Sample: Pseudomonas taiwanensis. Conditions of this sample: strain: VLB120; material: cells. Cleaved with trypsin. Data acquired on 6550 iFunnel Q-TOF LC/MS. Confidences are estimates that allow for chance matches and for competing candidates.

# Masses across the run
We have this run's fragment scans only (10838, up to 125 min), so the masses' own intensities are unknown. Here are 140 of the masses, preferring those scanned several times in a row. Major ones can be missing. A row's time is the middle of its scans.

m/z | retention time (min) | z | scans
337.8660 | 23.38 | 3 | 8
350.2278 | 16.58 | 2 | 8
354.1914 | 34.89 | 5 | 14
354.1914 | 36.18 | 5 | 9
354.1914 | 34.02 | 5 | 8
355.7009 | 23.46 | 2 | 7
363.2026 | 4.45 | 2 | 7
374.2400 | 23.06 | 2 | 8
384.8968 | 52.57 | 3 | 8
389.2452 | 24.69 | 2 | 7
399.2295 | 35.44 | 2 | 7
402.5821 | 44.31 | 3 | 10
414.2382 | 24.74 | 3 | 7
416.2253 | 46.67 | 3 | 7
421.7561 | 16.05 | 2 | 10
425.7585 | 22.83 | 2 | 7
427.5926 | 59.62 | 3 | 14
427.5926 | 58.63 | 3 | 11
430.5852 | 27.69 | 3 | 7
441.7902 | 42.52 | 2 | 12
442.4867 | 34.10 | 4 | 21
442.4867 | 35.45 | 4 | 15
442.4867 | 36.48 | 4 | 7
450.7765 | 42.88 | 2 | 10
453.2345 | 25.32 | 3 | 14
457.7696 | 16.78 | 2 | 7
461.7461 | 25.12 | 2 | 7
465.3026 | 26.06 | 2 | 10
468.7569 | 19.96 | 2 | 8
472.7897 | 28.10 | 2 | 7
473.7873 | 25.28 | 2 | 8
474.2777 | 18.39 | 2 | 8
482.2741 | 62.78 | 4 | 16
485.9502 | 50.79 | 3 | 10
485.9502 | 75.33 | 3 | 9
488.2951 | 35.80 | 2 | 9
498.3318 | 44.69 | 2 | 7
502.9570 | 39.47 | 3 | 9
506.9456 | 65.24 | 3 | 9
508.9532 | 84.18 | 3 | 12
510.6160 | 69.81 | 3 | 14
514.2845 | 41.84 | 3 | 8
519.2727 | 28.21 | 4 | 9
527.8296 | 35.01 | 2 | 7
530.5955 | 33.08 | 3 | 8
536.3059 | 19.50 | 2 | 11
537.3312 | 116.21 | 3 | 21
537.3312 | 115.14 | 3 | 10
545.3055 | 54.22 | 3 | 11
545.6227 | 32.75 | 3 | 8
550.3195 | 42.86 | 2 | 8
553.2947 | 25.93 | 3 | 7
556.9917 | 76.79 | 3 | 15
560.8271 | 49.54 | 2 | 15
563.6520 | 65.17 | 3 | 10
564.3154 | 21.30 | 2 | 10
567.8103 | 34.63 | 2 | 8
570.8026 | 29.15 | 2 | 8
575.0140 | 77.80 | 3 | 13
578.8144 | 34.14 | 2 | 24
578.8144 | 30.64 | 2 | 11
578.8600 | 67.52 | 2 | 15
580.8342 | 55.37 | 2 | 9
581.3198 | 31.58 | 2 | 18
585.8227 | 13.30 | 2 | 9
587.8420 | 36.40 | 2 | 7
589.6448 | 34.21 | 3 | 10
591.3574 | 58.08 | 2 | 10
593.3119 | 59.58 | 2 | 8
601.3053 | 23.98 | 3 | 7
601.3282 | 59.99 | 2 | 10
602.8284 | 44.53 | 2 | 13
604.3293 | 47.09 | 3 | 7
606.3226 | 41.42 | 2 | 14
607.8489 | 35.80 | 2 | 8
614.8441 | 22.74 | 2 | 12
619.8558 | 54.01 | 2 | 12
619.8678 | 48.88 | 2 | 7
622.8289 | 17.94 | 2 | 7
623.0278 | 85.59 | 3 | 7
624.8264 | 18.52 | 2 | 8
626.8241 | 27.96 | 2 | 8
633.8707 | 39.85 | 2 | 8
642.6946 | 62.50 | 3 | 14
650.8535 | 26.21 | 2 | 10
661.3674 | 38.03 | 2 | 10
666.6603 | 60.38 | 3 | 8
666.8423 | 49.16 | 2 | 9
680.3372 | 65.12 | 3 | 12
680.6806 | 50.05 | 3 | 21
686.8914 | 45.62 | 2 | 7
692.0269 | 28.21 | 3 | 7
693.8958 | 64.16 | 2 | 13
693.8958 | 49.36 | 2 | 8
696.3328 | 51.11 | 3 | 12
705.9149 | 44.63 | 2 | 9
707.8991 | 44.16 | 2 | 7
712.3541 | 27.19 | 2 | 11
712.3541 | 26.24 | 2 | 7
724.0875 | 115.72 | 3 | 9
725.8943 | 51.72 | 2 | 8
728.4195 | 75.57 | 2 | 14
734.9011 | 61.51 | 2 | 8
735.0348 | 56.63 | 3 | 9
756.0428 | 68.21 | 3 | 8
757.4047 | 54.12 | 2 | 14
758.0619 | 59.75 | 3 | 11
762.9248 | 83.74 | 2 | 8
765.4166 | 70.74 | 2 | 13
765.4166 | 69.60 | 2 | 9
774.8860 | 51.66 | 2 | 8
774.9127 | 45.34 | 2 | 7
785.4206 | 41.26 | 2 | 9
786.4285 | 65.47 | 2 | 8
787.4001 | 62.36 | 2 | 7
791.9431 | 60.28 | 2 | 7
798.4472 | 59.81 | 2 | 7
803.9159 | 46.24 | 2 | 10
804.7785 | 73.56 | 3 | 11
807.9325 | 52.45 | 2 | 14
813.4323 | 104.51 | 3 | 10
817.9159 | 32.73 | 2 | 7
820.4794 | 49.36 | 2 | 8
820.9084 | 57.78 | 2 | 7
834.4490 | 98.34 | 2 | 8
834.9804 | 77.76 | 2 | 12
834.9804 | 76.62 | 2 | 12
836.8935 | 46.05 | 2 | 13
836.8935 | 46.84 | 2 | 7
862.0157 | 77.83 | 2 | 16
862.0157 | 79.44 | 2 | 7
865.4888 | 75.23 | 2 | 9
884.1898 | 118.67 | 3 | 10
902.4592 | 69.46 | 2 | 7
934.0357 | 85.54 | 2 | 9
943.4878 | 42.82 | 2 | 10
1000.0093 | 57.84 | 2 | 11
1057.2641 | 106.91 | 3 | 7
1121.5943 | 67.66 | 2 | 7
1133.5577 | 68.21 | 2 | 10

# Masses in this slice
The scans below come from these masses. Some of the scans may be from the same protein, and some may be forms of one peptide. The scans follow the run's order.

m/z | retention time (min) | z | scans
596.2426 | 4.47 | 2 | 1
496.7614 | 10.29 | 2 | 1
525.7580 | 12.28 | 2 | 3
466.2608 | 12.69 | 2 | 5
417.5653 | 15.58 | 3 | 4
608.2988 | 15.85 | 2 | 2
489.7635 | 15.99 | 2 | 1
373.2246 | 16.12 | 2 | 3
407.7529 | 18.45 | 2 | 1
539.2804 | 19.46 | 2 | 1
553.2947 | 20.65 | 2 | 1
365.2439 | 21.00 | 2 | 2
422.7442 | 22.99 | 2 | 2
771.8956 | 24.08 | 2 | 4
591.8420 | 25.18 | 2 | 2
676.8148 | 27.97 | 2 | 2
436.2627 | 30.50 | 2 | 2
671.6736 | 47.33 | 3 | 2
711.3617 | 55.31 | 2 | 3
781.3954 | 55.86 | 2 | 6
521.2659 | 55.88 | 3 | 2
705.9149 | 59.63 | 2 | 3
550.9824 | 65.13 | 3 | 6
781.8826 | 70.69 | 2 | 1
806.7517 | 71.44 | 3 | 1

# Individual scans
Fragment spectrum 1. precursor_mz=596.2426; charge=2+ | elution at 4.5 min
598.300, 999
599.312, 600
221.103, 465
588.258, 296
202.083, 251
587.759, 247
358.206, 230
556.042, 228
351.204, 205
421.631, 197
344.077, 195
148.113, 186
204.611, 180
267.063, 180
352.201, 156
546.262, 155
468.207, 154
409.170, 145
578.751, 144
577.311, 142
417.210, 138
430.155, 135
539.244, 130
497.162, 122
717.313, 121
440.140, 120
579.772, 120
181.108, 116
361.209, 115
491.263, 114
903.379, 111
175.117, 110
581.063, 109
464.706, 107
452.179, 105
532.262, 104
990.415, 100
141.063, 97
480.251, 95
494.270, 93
Call: SNSGEGGEDPSR
P(correct): 0.90
Marked peaks: b2 202.083; y7 717.313; y9 903.379; y1 175.117; y10 990.415

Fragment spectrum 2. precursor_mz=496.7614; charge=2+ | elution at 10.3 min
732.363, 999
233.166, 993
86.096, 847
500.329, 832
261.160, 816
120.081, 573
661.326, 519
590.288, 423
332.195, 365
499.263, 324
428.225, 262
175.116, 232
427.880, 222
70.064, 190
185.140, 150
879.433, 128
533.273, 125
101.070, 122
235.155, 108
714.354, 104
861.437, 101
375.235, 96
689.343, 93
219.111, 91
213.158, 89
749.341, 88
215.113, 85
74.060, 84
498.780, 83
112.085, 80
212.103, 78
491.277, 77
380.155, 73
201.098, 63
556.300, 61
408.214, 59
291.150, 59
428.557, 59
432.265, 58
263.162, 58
Call: LFAAGTAGER
P(correct): 0.99
Marked peaks: y8 732.363; a2 233.166; immonium L/I 86.096; b2 261.160; immonium F 120.081; y7 661.326; y6 590.288; b3 332.195; y1 175.116; y9 879.433; y5 533.273; y8-H2O 714.354; int(FA) 219.111; immonium T 74.060; immonium R-NH3 112.085

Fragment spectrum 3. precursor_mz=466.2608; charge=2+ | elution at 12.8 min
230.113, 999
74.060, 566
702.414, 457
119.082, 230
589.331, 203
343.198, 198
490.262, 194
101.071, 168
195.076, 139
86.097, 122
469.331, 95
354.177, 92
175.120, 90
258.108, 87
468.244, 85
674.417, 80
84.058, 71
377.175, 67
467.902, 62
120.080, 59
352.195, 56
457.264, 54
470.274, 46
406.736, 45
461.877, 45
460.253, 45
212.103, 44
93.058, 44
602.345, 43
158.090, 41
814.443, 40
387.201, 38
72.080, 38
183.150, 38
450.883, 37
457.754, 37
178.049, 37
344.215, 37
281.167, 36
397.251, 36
Call: TQLVLSDR
P(correct): 0.99
Marked peaks: b2 230.113; a1 74.060; y6 702.414; y5 589.331; b3 343.198; y4 490.262; immonium Q 101.071; immonium L/I 86.097; y1 175.120; y3 377.175; precursor-H2O(2+) 457.264; y7-H2O(2+) 406.736; b2-H2O 212.103; y1-NH3 158.090; immonium V 72.080; precursor-NH3(2+) 457.754

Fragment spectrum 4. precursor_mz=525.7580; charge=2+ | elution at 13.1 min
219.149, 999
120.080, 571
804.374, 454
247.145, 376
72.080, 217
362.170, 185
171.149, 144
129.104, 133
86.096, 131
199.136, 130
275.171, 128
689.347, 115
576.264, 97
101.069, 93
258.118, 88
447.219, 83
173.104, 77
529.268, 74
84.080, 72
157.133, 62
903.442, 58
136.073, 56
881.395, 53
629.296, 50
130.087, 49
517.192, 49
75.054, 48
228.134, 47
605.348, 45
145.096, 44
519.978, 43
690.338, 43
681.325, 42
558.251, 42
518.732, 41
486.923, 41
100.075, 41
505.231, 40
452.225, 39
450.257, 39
Call: FVDLEGDQK
P(correct): 0.99
Marked peaks: a2 219.149; immonium F 120.080; y7 804.374; b2 247.145; immonium V 72.080; b3 362.170; y1-H2O 129.104; immonium L/I 86.096; y2 275.171; y6 689.347; y5 576.264; y4 447.219; immonium K-NH3 84.080; y8 903.442; y1-NH3 130.087; y5-H2O 558.251; y8(2+) 452.225

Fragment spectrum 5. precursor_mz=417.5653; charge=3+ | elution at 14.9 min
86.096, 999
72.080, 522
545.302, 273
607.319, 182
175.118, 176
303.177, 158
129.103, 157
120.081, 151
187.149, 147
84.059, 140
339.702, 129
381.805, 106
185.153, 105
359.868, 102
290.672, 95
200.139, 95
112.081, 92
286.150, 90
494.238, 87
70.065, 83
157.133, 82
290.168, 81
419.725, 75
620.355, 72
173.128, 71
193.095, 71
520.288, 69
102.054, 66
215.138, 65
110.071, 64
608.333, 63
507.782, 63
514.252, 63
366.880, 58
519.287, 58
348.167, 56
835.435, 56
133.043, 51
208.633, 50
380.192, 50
Call: LNHELVEIQR
P(correct): 0.99
Marked peaks: immonium L/I 86.096; immonium V 72.080; y4 545.302; b5 607.319; y1 175.118; y2 303.177; a2 200.139; y2-NH3 286.150; b4 494.238; immonium E 102.054; immonium H 110.071; b3-NH3 348.167; b7 835.435; y3(2+) 208.633; int(HEL) 380.192

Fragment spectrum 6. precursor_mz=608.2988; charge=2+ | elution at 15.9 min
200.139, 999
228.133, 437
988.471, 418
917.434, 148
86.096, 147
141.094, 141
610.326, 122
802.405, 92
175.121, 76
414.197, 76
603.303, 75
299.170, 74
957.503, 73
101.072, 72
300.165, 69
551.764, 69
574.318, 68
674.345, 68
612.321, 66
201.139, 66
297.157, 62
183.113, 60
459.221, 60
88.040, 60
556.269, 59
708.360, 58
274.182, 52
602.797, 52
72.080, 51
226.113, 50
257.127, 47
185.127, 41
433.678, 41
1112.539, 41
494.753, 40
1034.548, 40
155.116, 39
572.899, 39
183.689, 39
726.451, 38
Call: NIADQAEEAVR
P(correct): 0.99
Marked peaks: a2 200.139; b2 228.133; y9 988.471; y8 917.434; immonium L/I 86.096; y7 802.405; y1 175.121; b4 414.197; y5 603.303; b3 299.170; immonium Q 101.072; y6 674.345; y8(2+) 459.221; immonium D 88.040; y2 274.182; immonium V 72.080; int(IA) 185.127

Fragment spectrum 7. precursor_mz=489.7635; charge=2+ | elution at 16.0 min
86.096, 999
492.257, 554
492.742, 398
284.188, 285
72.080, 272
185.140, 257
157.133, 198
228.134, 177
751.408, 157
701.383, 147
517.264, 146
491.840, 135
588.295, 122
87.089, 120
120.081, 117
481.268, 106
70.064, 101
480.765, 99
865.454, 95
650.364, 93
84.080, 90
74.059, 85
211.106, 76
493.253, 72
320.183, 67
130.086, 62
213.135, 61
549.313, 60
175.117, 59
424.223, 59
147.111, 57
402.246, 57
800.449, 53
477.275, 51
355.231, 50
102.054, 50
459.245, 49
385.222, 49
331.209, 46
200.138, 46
Call: INTTFAGVR
P(correct): 0.90
Marked peaks: immonium L/I 86.096; immonium V 72.080; b2 228.134; y7 751.408; immonium F 120.081; precursor-H2O(2+)+i 481.268; precursor-H2O(2+) 480.765; y8 865.454; y6 650.364; immonium T 74.059; b2-NH3 211.106; y5 549.313; y1 175.117; y8-H2O(2+) 424.223; y4 402.246; y4-NH3 385.222; y3 331.209; a2 200.138

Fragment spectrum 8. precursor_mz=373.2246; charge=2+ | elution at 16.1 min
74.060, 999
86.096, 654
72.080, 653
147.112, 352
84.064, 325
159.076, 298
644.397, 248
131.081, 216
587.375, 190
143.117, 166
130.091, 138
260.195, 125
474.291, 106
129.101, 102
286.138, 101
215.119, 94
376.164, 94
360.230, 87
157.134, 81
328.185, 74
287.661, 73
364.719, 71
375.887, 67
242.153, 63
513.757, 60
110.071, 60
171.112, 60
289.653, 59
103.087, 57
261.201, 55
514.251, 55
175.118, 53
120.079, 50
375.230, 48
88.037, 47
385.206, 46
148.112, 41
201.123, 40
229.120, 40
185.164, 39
Call: TGLDVIK
P(correct): 0.99
Marked peaks: a1 74.060; immonium L/I 86.096; immonium V 72.080; y1 147.112; b2 159.076; y6 644.397; a2 131.081; y5 587.375; int(GL-CO) 143.117; y2 260.195; y4 474.291; y1-H2O 129.101; int(GLD) 286.138; int(LDV) 328.185; int(GL) 171.112; int(GLDV) 385.206

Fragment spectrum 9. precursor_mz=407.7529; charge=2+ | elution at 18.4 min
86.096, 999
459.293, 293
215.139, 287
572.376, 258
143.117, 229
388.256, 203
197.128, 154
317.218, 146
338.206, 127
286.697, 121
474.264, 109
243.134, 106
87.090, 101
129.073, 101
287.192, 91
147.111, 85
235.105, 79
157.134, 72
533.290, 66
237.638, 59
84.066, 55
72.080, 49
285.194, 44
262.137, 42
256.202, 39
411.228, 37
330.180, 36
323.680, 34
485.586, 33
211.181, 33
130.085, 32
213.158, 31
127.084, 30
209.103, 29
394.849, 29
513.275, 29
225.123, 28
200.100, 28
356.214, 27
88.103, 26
Call: EILAAGLK
P(correct): 0.99
Marked peaks: immonium L/I 86.096; y5 459.293; a2 215.139; y6 572.376; y4 388.256; y3 317.218; b3-H2O 338.206; b2 243.134; y1 147.111; y1-NH3 130.085; b2-H2O 225.123; b3 356.214

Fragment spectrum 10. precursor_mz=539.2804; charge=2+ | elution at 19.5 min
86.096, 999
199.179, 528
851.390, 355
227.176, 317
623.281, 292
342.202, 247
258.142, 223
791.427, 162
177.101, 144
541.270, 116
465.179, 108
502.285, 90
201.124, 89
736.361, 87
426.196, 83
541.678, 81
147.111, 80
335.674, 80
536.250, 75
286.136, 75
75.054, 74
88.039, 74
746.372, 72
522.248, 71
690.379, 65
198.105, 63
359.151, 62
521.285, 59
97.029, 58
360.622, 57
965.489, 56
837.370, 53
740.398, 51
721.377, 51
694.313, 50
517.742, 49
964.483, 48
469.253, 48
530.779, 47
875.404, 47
Call: LLDISATGC(+57.02)K
P(correct): 0.99
Marked peaks: immonium L/I 86.096; a2 199.179; y8 851.390; b2 227.176; y6 623.281; b3 342.202; int(IS) 201.124; y7 736.361; y8(2+) 426.196; y1 147.111; y5 536.250; immonium D 88.039; y9+i 965.489; y9 964.483; precursor-NH3(2+) 530.779

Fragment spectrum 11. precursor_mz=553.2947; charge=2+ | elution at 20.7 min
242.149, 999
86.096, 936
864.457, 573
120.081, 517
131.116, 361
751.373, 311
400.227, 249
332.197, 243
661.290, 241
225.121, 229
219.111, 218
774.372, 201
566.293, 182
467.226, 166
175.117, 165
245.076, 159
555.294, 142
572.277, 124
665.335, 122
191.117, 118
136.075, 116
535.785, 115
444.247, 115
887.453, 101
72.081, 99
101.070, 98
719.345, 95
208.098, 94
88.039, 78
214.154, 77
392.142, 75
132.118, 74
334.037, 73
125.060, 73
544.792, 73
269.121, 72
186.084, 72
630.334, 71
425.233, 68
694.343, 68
Call: LQLGQVYER
P(correct): 0.90
Marked peaks: b2 242.149; immonium L/I 86.096; y7 864.457; y6 751.373; b2-NH3 225.121; y4 566.293; y3 467.226; y1 175.117; immonium Y 136.075; immonium V 72.081; immonium Q 101.070; a2 214.154; precursor-NH3(2+) 544.792; y5 694.343

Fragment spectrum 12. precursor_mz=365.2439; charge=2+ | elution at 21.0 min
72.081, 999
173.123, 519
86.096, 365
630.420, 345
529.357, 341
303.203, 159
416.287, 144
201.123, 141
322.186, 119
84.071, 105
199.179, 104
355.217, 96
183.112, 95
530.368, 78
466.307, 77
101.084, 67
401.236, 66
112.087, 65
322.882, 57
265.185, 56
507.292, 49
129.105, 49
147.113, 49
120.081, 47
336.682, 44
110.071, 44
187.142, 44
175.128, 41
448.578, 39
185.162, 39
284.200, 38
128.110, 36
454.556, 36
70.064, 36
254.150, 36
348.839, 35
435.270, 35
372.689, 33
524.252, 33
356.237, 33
Call: VTILGVK
P(correct): 0.95
Marked peaks: immonium V 72.081; immonium L/I 86.096; y6 630.420; y3 303.203; y4 416.287; b2 201.123; b2-H2O 183.112; b5-H2O 466.307; y5(2+) 265.185; y1 147.113; precursor-H2O(2+) 356.237

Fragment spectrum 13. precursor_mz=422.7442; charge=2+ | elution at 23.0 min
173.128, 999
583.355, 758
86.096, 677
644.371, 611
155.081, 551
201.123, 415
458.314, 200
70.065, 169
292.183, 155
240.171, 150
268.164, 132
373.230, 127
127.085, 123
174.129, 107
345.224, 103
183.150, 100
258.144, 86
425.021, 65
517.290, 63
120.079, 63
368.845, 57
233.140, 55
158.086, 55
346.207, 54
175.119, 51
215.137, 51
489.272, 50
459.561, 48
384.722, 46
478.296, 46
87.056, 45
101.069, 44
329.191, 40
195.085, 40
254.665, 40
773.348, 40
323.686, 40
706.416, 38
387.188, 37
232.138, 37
Call: SLGELIGR
P(correct): 0.99
Marked peaks: a2 173.128; immonium L/I 86.096; y6 644.371; b2 201.123; y4 458.314; y3 345.224; b3 258.144; y1 175.119; b4 387.188; y2 232.138

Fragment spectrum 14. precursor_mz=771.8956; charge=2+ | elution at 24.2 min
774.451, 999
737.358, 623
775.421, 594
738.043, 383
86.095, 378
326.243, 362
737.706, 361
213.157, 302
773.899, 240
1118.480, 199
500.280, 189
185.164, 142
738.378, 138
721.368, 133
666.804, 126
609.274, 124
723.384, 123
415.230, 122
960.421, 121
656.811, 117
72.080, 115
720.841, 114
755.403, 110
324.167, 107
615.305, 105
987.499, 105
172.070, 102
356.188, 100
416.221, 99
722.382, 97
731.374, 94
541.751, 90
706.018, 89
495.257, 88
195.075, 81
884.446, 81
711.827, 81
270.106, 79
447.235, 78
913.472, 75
Call: VILVGTC(+57.02)GQDPEVR
P(correct): 0.90
Marked peaks: immonium L/I 86.095; b3 326.243; b2 213.157; y10 1118.480; y4 500.280; a2 185.164; y11(2+) 609.274; y8 960.421; y12-H2O(2+) 656.811; immonium V 72.080; y5 615.305

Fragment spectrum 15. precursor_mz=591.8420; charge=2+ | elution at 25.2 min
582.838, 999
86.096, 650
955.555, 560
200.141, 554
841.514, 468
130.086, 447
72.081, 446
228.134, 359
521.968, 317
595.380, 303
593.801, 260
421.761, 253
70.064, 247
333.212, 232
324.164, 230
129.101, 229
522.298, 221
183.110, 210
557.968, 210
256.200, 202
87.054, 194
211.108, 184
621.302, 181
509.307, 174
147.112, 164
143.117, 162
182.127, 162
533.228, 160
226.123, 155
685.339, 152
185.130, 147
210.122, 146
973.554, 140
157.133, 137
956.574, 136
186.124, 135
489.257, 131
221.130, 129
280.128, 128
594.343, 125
Call: QVNPQALVSVK
P(correct): 0.90
Marked peaks: precursor-H2O(2+) 582.838; immonium L/I 86.096; y9 955.555; a2 200.141; y8 841.514; y1-NH3 130.086; immonium V 72.081; b2 228.134; immonium P 70.064; y3 333.212; b3-H2O 324.164; y1-H2O 129.101; immonium N 87.054; b2-NH3 211.108; b6-NH3 621.302; int(PQALV) 509.307; y1 147.112; int(AL) 185.130; b2-H2O 210.122; int(AL-CO) 157.133

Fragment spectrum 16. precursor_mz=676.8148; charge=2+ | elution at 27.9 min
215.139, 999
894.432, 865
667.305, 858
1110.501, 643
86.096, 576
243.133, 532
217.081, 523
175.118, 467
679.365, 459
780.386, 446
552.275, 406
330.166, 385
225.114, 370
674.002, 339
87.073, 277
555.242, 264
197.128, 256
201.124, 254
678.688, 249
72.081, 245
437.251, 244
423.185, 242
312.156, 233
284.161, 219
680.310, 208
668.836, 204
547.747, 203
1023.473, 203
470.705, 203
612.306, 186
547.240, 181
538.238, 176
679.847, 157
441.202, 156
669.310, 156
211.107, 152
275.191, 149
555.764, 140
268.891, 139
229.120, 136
Call: ELSENLDDYVR
P(correct): 0.99
Marked peaks: a2 215.139; y7 894.432; y5 667.305; y9 1110.501; immonium L/I 86.096; b2 243.133; int(SE) 217.081; y1 175.118; y6 780.386; y4 552.275; b3 330.166; b5-H2O 555.242; int(LS) 201.124; immonium V 72.081; y3 437.251; b3-H2O 312.156; y9-NH3(2+)+i 547.747; y8 1023.473; y10(2+) 612.306; y9-NH3(2+) 547.240; b4-H2O 441.202; b6-NH3 669.310; y9(2+) 555.764; int(LD) 229.120

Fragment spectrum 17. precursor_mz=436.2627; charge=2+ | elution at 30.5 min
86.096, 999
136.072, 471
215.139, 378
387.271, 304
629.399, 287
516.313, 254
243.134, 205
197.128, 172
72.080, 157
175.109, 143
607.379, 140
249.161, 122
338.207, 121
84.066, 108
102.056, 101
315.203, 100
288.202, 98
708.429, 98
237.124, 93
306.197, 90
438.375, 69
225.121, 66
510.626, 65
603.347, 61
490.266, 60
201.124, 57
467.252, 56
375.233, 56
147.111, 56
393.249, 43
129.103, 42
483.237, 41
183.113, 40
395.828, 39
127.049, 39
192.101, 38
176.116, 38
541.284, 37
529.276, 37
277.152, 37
Call: ELLEVIR
P(correct): 0.95
Marked peaks: immonium L/I 86.096; a2 215.139; y3 387.271; y5 629.399; y4 516.313; b2 243.134; immonium V 72.080; b3-H2O 338.207; a1 102.056; y5(2+) 315.203; y2 288.202; y5-H2O(2+) 306.197; b2-H2O 225.121; b4-H2O 467.252

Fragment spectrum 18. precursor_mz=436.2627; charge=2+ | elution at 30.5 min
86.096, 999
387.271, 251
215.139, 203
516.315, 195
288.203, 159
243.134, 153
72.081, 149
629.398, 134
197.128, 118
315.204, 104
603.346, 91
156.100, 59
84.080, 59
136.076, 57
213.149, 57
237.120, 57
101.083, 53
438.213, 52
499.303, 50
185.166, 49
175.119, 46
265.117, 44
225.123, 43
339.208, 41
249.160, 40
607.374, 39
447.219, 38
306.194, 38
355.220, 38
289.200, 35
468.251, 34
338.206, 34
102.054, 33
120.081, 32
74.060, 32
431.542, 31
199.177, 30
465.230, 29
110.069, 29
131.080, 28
Same precursor as scan 17 and at about the same time. The peaks in common include that scan's b2, y2, y3, y4, y5 and y5(2+).
Call: ELLEVIR
P(correct): 0.99
Marked peaks: immonium L/I 86.096; y3 387.271; a2 215.139; y4 516.315; y2 288.203; b2 243.134; immonium V 72.081; y5 629.398; y5(2+) 315.204; y1 175.119; b2-H2O 225.123; y5-H2O(2+) 306.194; b3-H2O 338.206; a1 102.054

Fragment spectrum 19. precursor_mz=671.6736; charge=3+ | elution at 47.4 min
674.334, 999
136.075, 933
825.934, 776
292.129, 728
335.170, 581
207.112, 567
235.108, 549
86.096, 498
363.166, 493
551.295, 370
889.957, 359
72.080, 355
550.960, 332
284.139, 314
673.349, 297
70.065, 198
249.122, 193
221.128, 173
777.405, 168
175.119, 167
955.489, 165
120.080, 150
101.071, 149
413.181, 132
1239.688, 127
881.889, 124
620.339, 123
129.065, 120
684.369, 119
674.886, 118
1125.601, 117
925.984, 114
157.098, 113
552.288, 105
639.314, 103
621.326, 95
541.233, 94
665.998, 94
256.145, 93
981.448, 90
Call: YAGAPWELGLAETHQTLR
P(correct): 0.90
Marked peaks: immonium Y 136.075; y14(2+) 825.934; b3 292.129; a4 335.170; a2 207.112; b2 235.108; immonium L/I 86.096; b4 363.166; y16(2+) 889.957; int(PW) 284.139; immonium P 70.065; y13(2+) 777.405; y1 175.119; y8 955.489; immonium Q 101.071; int(PWE) 413.181; int(AG) 129.065; y12(2+) 684.369; y10 1125.601; precursor-NH3(3+) 665.998; int(PW-CO) 256.145

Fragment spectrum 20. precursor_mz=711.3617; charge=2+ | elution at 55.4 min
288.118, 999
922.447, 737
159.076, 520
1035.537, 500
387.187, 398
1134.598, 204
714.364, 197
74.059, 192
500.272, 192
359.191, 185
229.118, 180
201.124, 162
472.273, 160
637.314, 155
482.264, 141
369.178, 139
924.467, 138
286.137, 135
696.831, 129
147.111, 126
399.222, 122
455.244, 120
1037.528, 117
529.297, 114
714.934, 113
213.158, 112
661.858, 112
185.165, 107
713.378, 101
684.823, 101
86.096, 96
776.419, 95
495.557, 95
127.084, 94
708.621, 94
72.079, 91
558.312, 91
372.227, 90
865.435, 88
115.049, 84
Call: TGEVLGDLDEVFK
P(correct): 0.99
Marked peaks: b3 288.118; y8 922.447; b2 159.076; y9 1035.537; b4 387.187; y10 1134.598; a1 74.059; b5 500.272; a4 359.191; int(EV) 229.118; int(EV-CO) 201.124; a5 472.273; y5 637.314; b5-H2O 482.264; b4-H2O 369.178; int(GEV) 286.137; y1 147.111; int(GEVL) 399.222; int(VL) 213.158; int(VL-CO) 185.165; immonium L/I 86.096; immonium V 72.079; y7 865.435

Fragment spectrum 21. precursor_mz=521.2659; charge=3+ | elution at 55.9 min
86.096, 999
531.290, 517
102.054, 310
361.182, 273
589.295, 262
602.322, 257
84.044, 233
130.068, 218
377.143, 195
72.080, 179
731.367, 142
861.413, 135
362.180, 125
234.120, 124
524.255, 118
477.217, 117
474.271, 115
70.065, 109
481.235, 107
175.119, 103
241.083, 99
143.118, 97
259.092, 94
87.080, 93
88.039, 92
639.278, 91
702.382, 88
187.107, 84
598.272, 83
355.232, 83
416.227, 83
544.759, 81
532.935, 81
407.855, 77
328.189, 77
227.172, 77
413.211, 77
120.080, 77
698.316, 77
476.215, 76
Call: NFDVLIEEAGLADR
P(correct): 0.99
Marked peaks: immonium L/I 86.096; y5 531.290; immonium E 102.054; y3 361.182; b5 589.295; y6 602.322; immonium E-H2O 84.044; b3 377.143; immonium V 72.080; y7 731.367; a2 234.120; y4 474.271; y1 175.119; int(EE-H2O) 241.083; int(EE) 259.092; immonium D 88.039; b6 702.382; immonium F 120.080; b4 476.215

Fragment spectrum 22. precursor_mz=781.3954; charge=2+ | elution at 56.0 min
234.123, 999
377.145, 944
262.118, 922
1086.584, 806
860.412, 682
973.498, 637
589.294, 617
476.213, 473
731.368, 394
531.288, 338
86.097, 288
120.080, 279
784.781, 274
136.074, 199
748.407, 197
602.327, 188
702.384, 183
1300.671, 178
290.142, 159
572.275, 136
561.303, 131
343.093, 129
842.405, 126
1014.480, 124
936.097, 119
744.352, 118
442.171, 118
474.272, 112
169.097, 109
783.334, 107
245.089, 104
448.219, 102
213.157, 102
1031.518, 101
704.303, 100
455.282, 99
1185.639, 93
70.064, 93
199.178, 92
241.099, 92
Same neutral mass as scan 21, at another charge and at about the same time. The peaks in common include that scan's b3, b4, b5, b6, y4, y5, y6 and y7.
Call: NFDVLIEEAGLADR
P(correct): 0.99
Marked peaks: a2 234.123; b3 377.145; b2 262.118; y10 1086.584; y8 860.412; y9 973.498; b5 589.294; b4 476.213; y7 731.368; y5 531.288; immonium L/I 86.097; immonium F 120.080; y6 602.327; b6 702.384; y12 1300.671; y2 290.142; b5-NH3 572.275; a5 561.303; y8-H2O 842.405; b9-NH3 1014.480; y4 474.272; b2-NH3 245.089; a4 448.219; int(VL) 213.157; b9 1031.518; y11 1185.639

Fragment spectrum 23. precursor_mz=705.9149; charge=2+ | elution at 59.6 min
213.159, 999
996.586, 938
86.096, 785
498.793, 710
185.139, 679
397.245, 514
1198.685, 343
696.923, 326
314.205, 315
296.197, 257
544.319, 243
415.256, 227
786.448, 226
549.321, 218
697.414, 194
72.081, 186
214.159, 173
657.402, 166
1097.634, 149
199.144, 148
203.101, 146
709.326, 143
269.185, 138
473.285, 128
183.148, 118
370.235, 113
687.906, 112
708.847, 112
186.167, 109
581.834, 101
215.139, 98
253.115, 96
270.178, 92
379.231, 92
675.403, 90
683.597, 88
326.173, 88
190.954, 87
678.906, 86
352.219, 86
Call: VLTTPLEIAANLR
P(correct): 0.99
Marked peaks: b2 213.159; y9 996.586; immonium L/I 86.096; y9(2+) 498.793; b4-H2O 397.245; y11 1198.685; precursor-H2O(2+) 696.923; b3 314.205; b3-H2O 296.197; y5 544.319; b4 415.256; y7 786.448; y10(2+) 549.321; precursor-NH3(2+) 697.414; immonium V 72.081; y6 657.402; y10 1097.634; y4 473.285; int(LT) 215.139

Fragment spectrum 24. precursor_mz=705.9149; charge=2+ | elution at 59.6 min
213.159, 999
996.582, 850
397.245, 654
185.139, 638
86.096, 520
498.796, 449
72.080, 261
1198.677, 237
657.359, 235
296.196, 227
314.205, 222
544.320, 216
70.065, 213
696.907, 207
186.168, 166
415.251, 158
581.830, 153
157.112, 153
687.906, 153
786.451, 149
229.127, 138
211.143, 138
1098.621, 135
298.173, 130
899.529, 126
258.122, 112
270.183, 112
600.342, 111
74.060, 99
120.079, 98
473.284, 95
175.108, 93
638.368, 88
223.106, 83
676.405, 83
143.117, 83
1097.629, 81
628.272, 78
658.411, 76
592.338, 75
The same precursor as scan 23 and at about the same time. The peaks in common include scan 23's b4, y4, y5, y7, y9, y9(2+), y10 and y11.
Call: VLTTPLEIAANLR
P(correct): 0.99
Marked peaks: b2 213.159; y9 996.582; b4-H2O 397.245; immonium L/I 86.096; y9(2+) 498.796; immonium V 72.080; y11 1198.677; b3-H2O 296.196; b3 314.205; y5 544.320; immonium P 70.065; precursor-H2O(2+) 696.907; b4 415.251; y7 786.451; int(PL) 211.143; y8 899.529; immonium T 74.060; y4 473.284; y10 1097.629

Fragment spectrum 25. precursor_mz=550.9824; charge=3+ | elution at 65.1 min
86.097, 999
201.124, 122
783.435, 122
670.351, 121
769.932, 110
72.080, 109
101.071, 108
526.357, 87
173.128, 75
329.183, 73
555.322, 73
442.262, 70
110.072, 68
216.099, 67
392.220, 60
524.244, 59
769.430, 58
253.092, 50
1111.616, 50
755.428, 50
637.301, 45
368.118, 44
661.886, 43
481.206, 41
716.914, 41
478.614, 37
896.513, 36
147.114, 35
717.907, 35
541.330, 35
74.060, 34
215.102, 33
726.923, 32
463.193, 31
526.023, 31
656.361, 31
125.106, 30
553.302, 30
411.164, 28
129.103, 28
Call: LSQLVDVILDGTHLK
P(correct): 0.99
Marked peaks: immonium L/I 86.097; b2 201.124; y7 783.435; y6 670.351; immonium V 72.080; immonium Q 101.071; a2 173.128; b3 329.183; y5 555.322; b4 442.262; immonium H 110.072; int(SQ) 216.099; y7(2+) 392.220; y14(2+) 769.430; b7 755.428; y12(2+) 661.886; y13-H2O(2+) 716.914; y8 896.513; y1 147.114; b5 541.330; y1(2+) 74.060; int(VD) 215.102; b6 656.361; int(DGTH) 411.164; y1-H2O 129.103

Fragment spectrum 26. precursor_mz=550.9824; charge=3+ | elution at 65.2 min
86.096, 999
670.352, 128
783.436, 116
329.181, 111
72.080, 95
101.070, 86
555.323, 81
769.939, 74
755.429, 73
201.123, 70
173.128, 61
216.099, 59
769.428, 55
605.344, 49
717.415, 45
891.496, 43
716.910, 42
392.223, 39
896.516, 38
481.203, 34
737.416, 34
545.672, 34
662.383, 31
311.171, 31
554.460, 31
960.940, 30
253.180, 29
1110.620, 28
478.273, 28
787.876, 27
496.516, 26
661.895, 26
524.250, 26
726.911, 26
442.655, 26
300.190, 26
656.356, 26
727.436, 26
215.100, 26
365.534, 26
The same precursor as scan 25 and at about the same time. Shared peaks include that scan's b7, y5, y6, y7, y7(2+), y8, y12(2+) and y14(2+).
Call: LSQLVDVILDGTHLK
P(correct): 0.99
Marked peaks: immonium L/I 86.096; y6 670.352; y7 783.436; b3 329.181; immonium V 72.080; immonium Q 101.070; y5 555.323; b7 755.429; b2 201.123; a2 173.128; int(SQ) 216.099; y14(2+) 769.428; y11(2+) 605.344; y13-NH3(2+) 717.415; y13-H2O(2+) 716.910; y7(2+) 392.223; y8 896.516; b7-H2O 737.416; b3-H2O 311.171; y10 1110.620; y12(2+) 661.895; b6 656.356; a7 727.436

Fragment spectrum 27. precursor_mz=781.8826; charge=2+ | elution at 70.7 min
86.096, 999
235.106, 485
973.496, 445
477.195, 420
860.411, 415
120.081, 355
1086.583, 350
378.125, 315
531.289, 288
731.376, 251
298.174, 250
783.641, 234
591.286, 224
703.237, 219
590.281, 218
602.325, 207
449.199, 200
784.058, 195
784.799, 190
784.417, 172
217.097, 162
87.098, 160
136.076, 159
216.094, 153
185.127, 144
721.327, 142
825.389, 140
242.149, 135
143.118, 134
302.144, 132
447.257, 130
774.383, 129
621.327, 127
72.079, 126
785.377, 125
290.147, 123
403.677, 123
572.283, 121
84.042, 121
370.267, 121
Relative to scan 22, this peptide measures about 0.97 Da heavier. Recurring here: that scan's y2, y5, y6, y7, y8, y9 and y10. Shifted by that mass: that scan's b3 to 378.125, b4 to 477.195, b5 to 590.281.
Call: N(+0.98)FDVLIEEAGLADR
P(correct): 0.98
Marked peaks: immonium L/I 86.096; a2 235.106; y9 973.496; b4 477.195; y8 860.411; immonium F 120.081; y10 1086.583; b3 378.125; y5 531.289; y7 731.376; b5 590.281; y6 602.325; immonium L/I+i 87.098; int(LA) 185.127; int(AGL) 242.149; immonium V 72.079; y2 290.147

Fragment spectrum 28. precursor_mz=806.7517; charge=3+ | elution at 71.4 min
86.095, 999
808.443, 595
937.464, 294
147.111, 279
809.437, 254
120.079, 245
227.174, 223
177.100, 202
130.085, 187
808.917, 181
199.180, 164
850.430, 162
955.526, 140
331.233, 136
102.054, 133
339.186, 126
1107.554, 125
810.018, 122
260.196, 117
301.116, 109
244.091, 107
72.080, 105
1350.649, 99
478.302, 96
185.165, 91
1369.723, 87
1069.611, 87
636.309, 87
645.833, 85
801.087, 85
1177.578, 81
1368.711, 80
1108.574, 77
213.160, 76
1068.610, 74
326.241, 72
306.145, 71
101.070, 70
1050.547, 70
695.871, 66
Call: LPQIEQVFIGGEGLSDQEFAIK
P(correct): 0.99
Marked peaks: immonium L/I 86.095; b7 808.443; y8 937.464; y1 147.111; immonium F 120.079; y1-NH3 130.085; y7 850.430; b8 955.526; y3 331.233; immonium E 102.054; y10 1107.554; y2 260.196; int(GGEG) 301.116; int(DQ) 244.091; immonium V 72.080; y13 1350.649; y4 478.302; b13+i 1369.723; b9+i 1069.611; precursor-NH3(3+) 801.087; b13 1368.711; b9 1068.610; immonium Q 101.070; y9 1050.547

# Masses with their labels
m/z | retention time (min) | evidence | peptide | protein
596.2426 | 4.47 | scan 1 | SNSGEGGEDPSR | gltB
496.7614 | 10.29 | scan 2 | LFAAGTAGER | gltB
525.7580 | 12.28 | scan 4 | FVDLEGDQK | gltB
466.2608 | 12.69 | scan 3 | TQLVLSDR | gltB
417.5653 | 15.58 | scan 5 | LNHELVEIQR | gltB
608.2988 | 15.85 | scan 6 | NIADQAEEAVR | gltB
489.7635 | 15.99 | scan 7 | INTTFAGVR | Flagellar brake protein (A0ABR6VAR0)
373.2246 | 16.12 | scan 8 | TGLDVIK | gltB
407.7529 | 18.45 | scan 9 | EILAAGLK | gltB
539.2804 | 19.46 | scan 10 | LLDISATGC(+57.02)K | Flagellar brake protein (A0ABR6VAR0)
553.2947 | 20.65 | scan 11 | LQLGQVYER | Flagellar brake protein (A0ABR6VAR0)
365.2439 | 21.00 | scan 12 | VTILGVK | csrA
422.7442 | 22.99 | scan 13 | SLGELIGR | gltB
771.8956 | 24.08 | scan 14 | VILVGTC(+57.02)GQDPEVR | Single-stranded DNA-binding protein (A0A7L9GHT9)
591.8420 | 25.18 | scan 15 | QVNPQALVSVK | gltB
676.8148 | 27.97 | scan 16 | ELSENLDDYVR | gltB
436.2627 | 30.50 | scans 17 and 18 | ELLEVIR | minE
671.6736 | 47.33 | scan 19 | YAGAPWELGLAETHQTLR | gltB
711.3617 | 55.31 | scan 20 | TGEVLGDLDEVFK | gltB
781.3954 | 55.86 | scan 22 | NFDVLIEEAGLADR | ahpC
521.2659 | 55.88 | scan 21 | NFDVLIEEAGLADR | ahpC
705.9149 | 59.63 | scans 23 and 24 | VLTTPLEIAANLR | Flagellar brake protein (A0ABR6VAR0)
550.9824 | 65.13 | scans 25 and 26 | LSQLVDVILDGTHLK | Flagellar brake protein (A0ABR6VAR0)
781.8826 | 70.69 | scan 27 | N(+0.98)FDVLIEEAGLADR | ahpC
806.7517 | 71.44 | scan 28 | LPQIEQVFIGGEGLSDQEFAIK | gltB

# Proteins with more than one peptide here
- Scans 1, 2, 3, 4, 5, 6, 8, 9, 13, 15, 16, 19, 20 and 28: 14 peptides of Glutamate synthase large subunit (gltB, A0ABR6V2D0). These scans cover residues 109-116, 138-159, 594-604, 608-615, 687-699, 756-764, 886-897, 988-998, 1039-1056, 1074-1080, 1157-1164, 1338-1347, 1407-1416 and 1447-1457 of its 1481 residues.
- Scans 7, 10, 11, 23, 24, 25 and 26: 5 peptides of Flagellar brake protein (HU747_17620, A0ABR6VAR0). These scans cover residues 13-25, 132-146, 155-164, 175-183 and 208-216 of its 247 residues.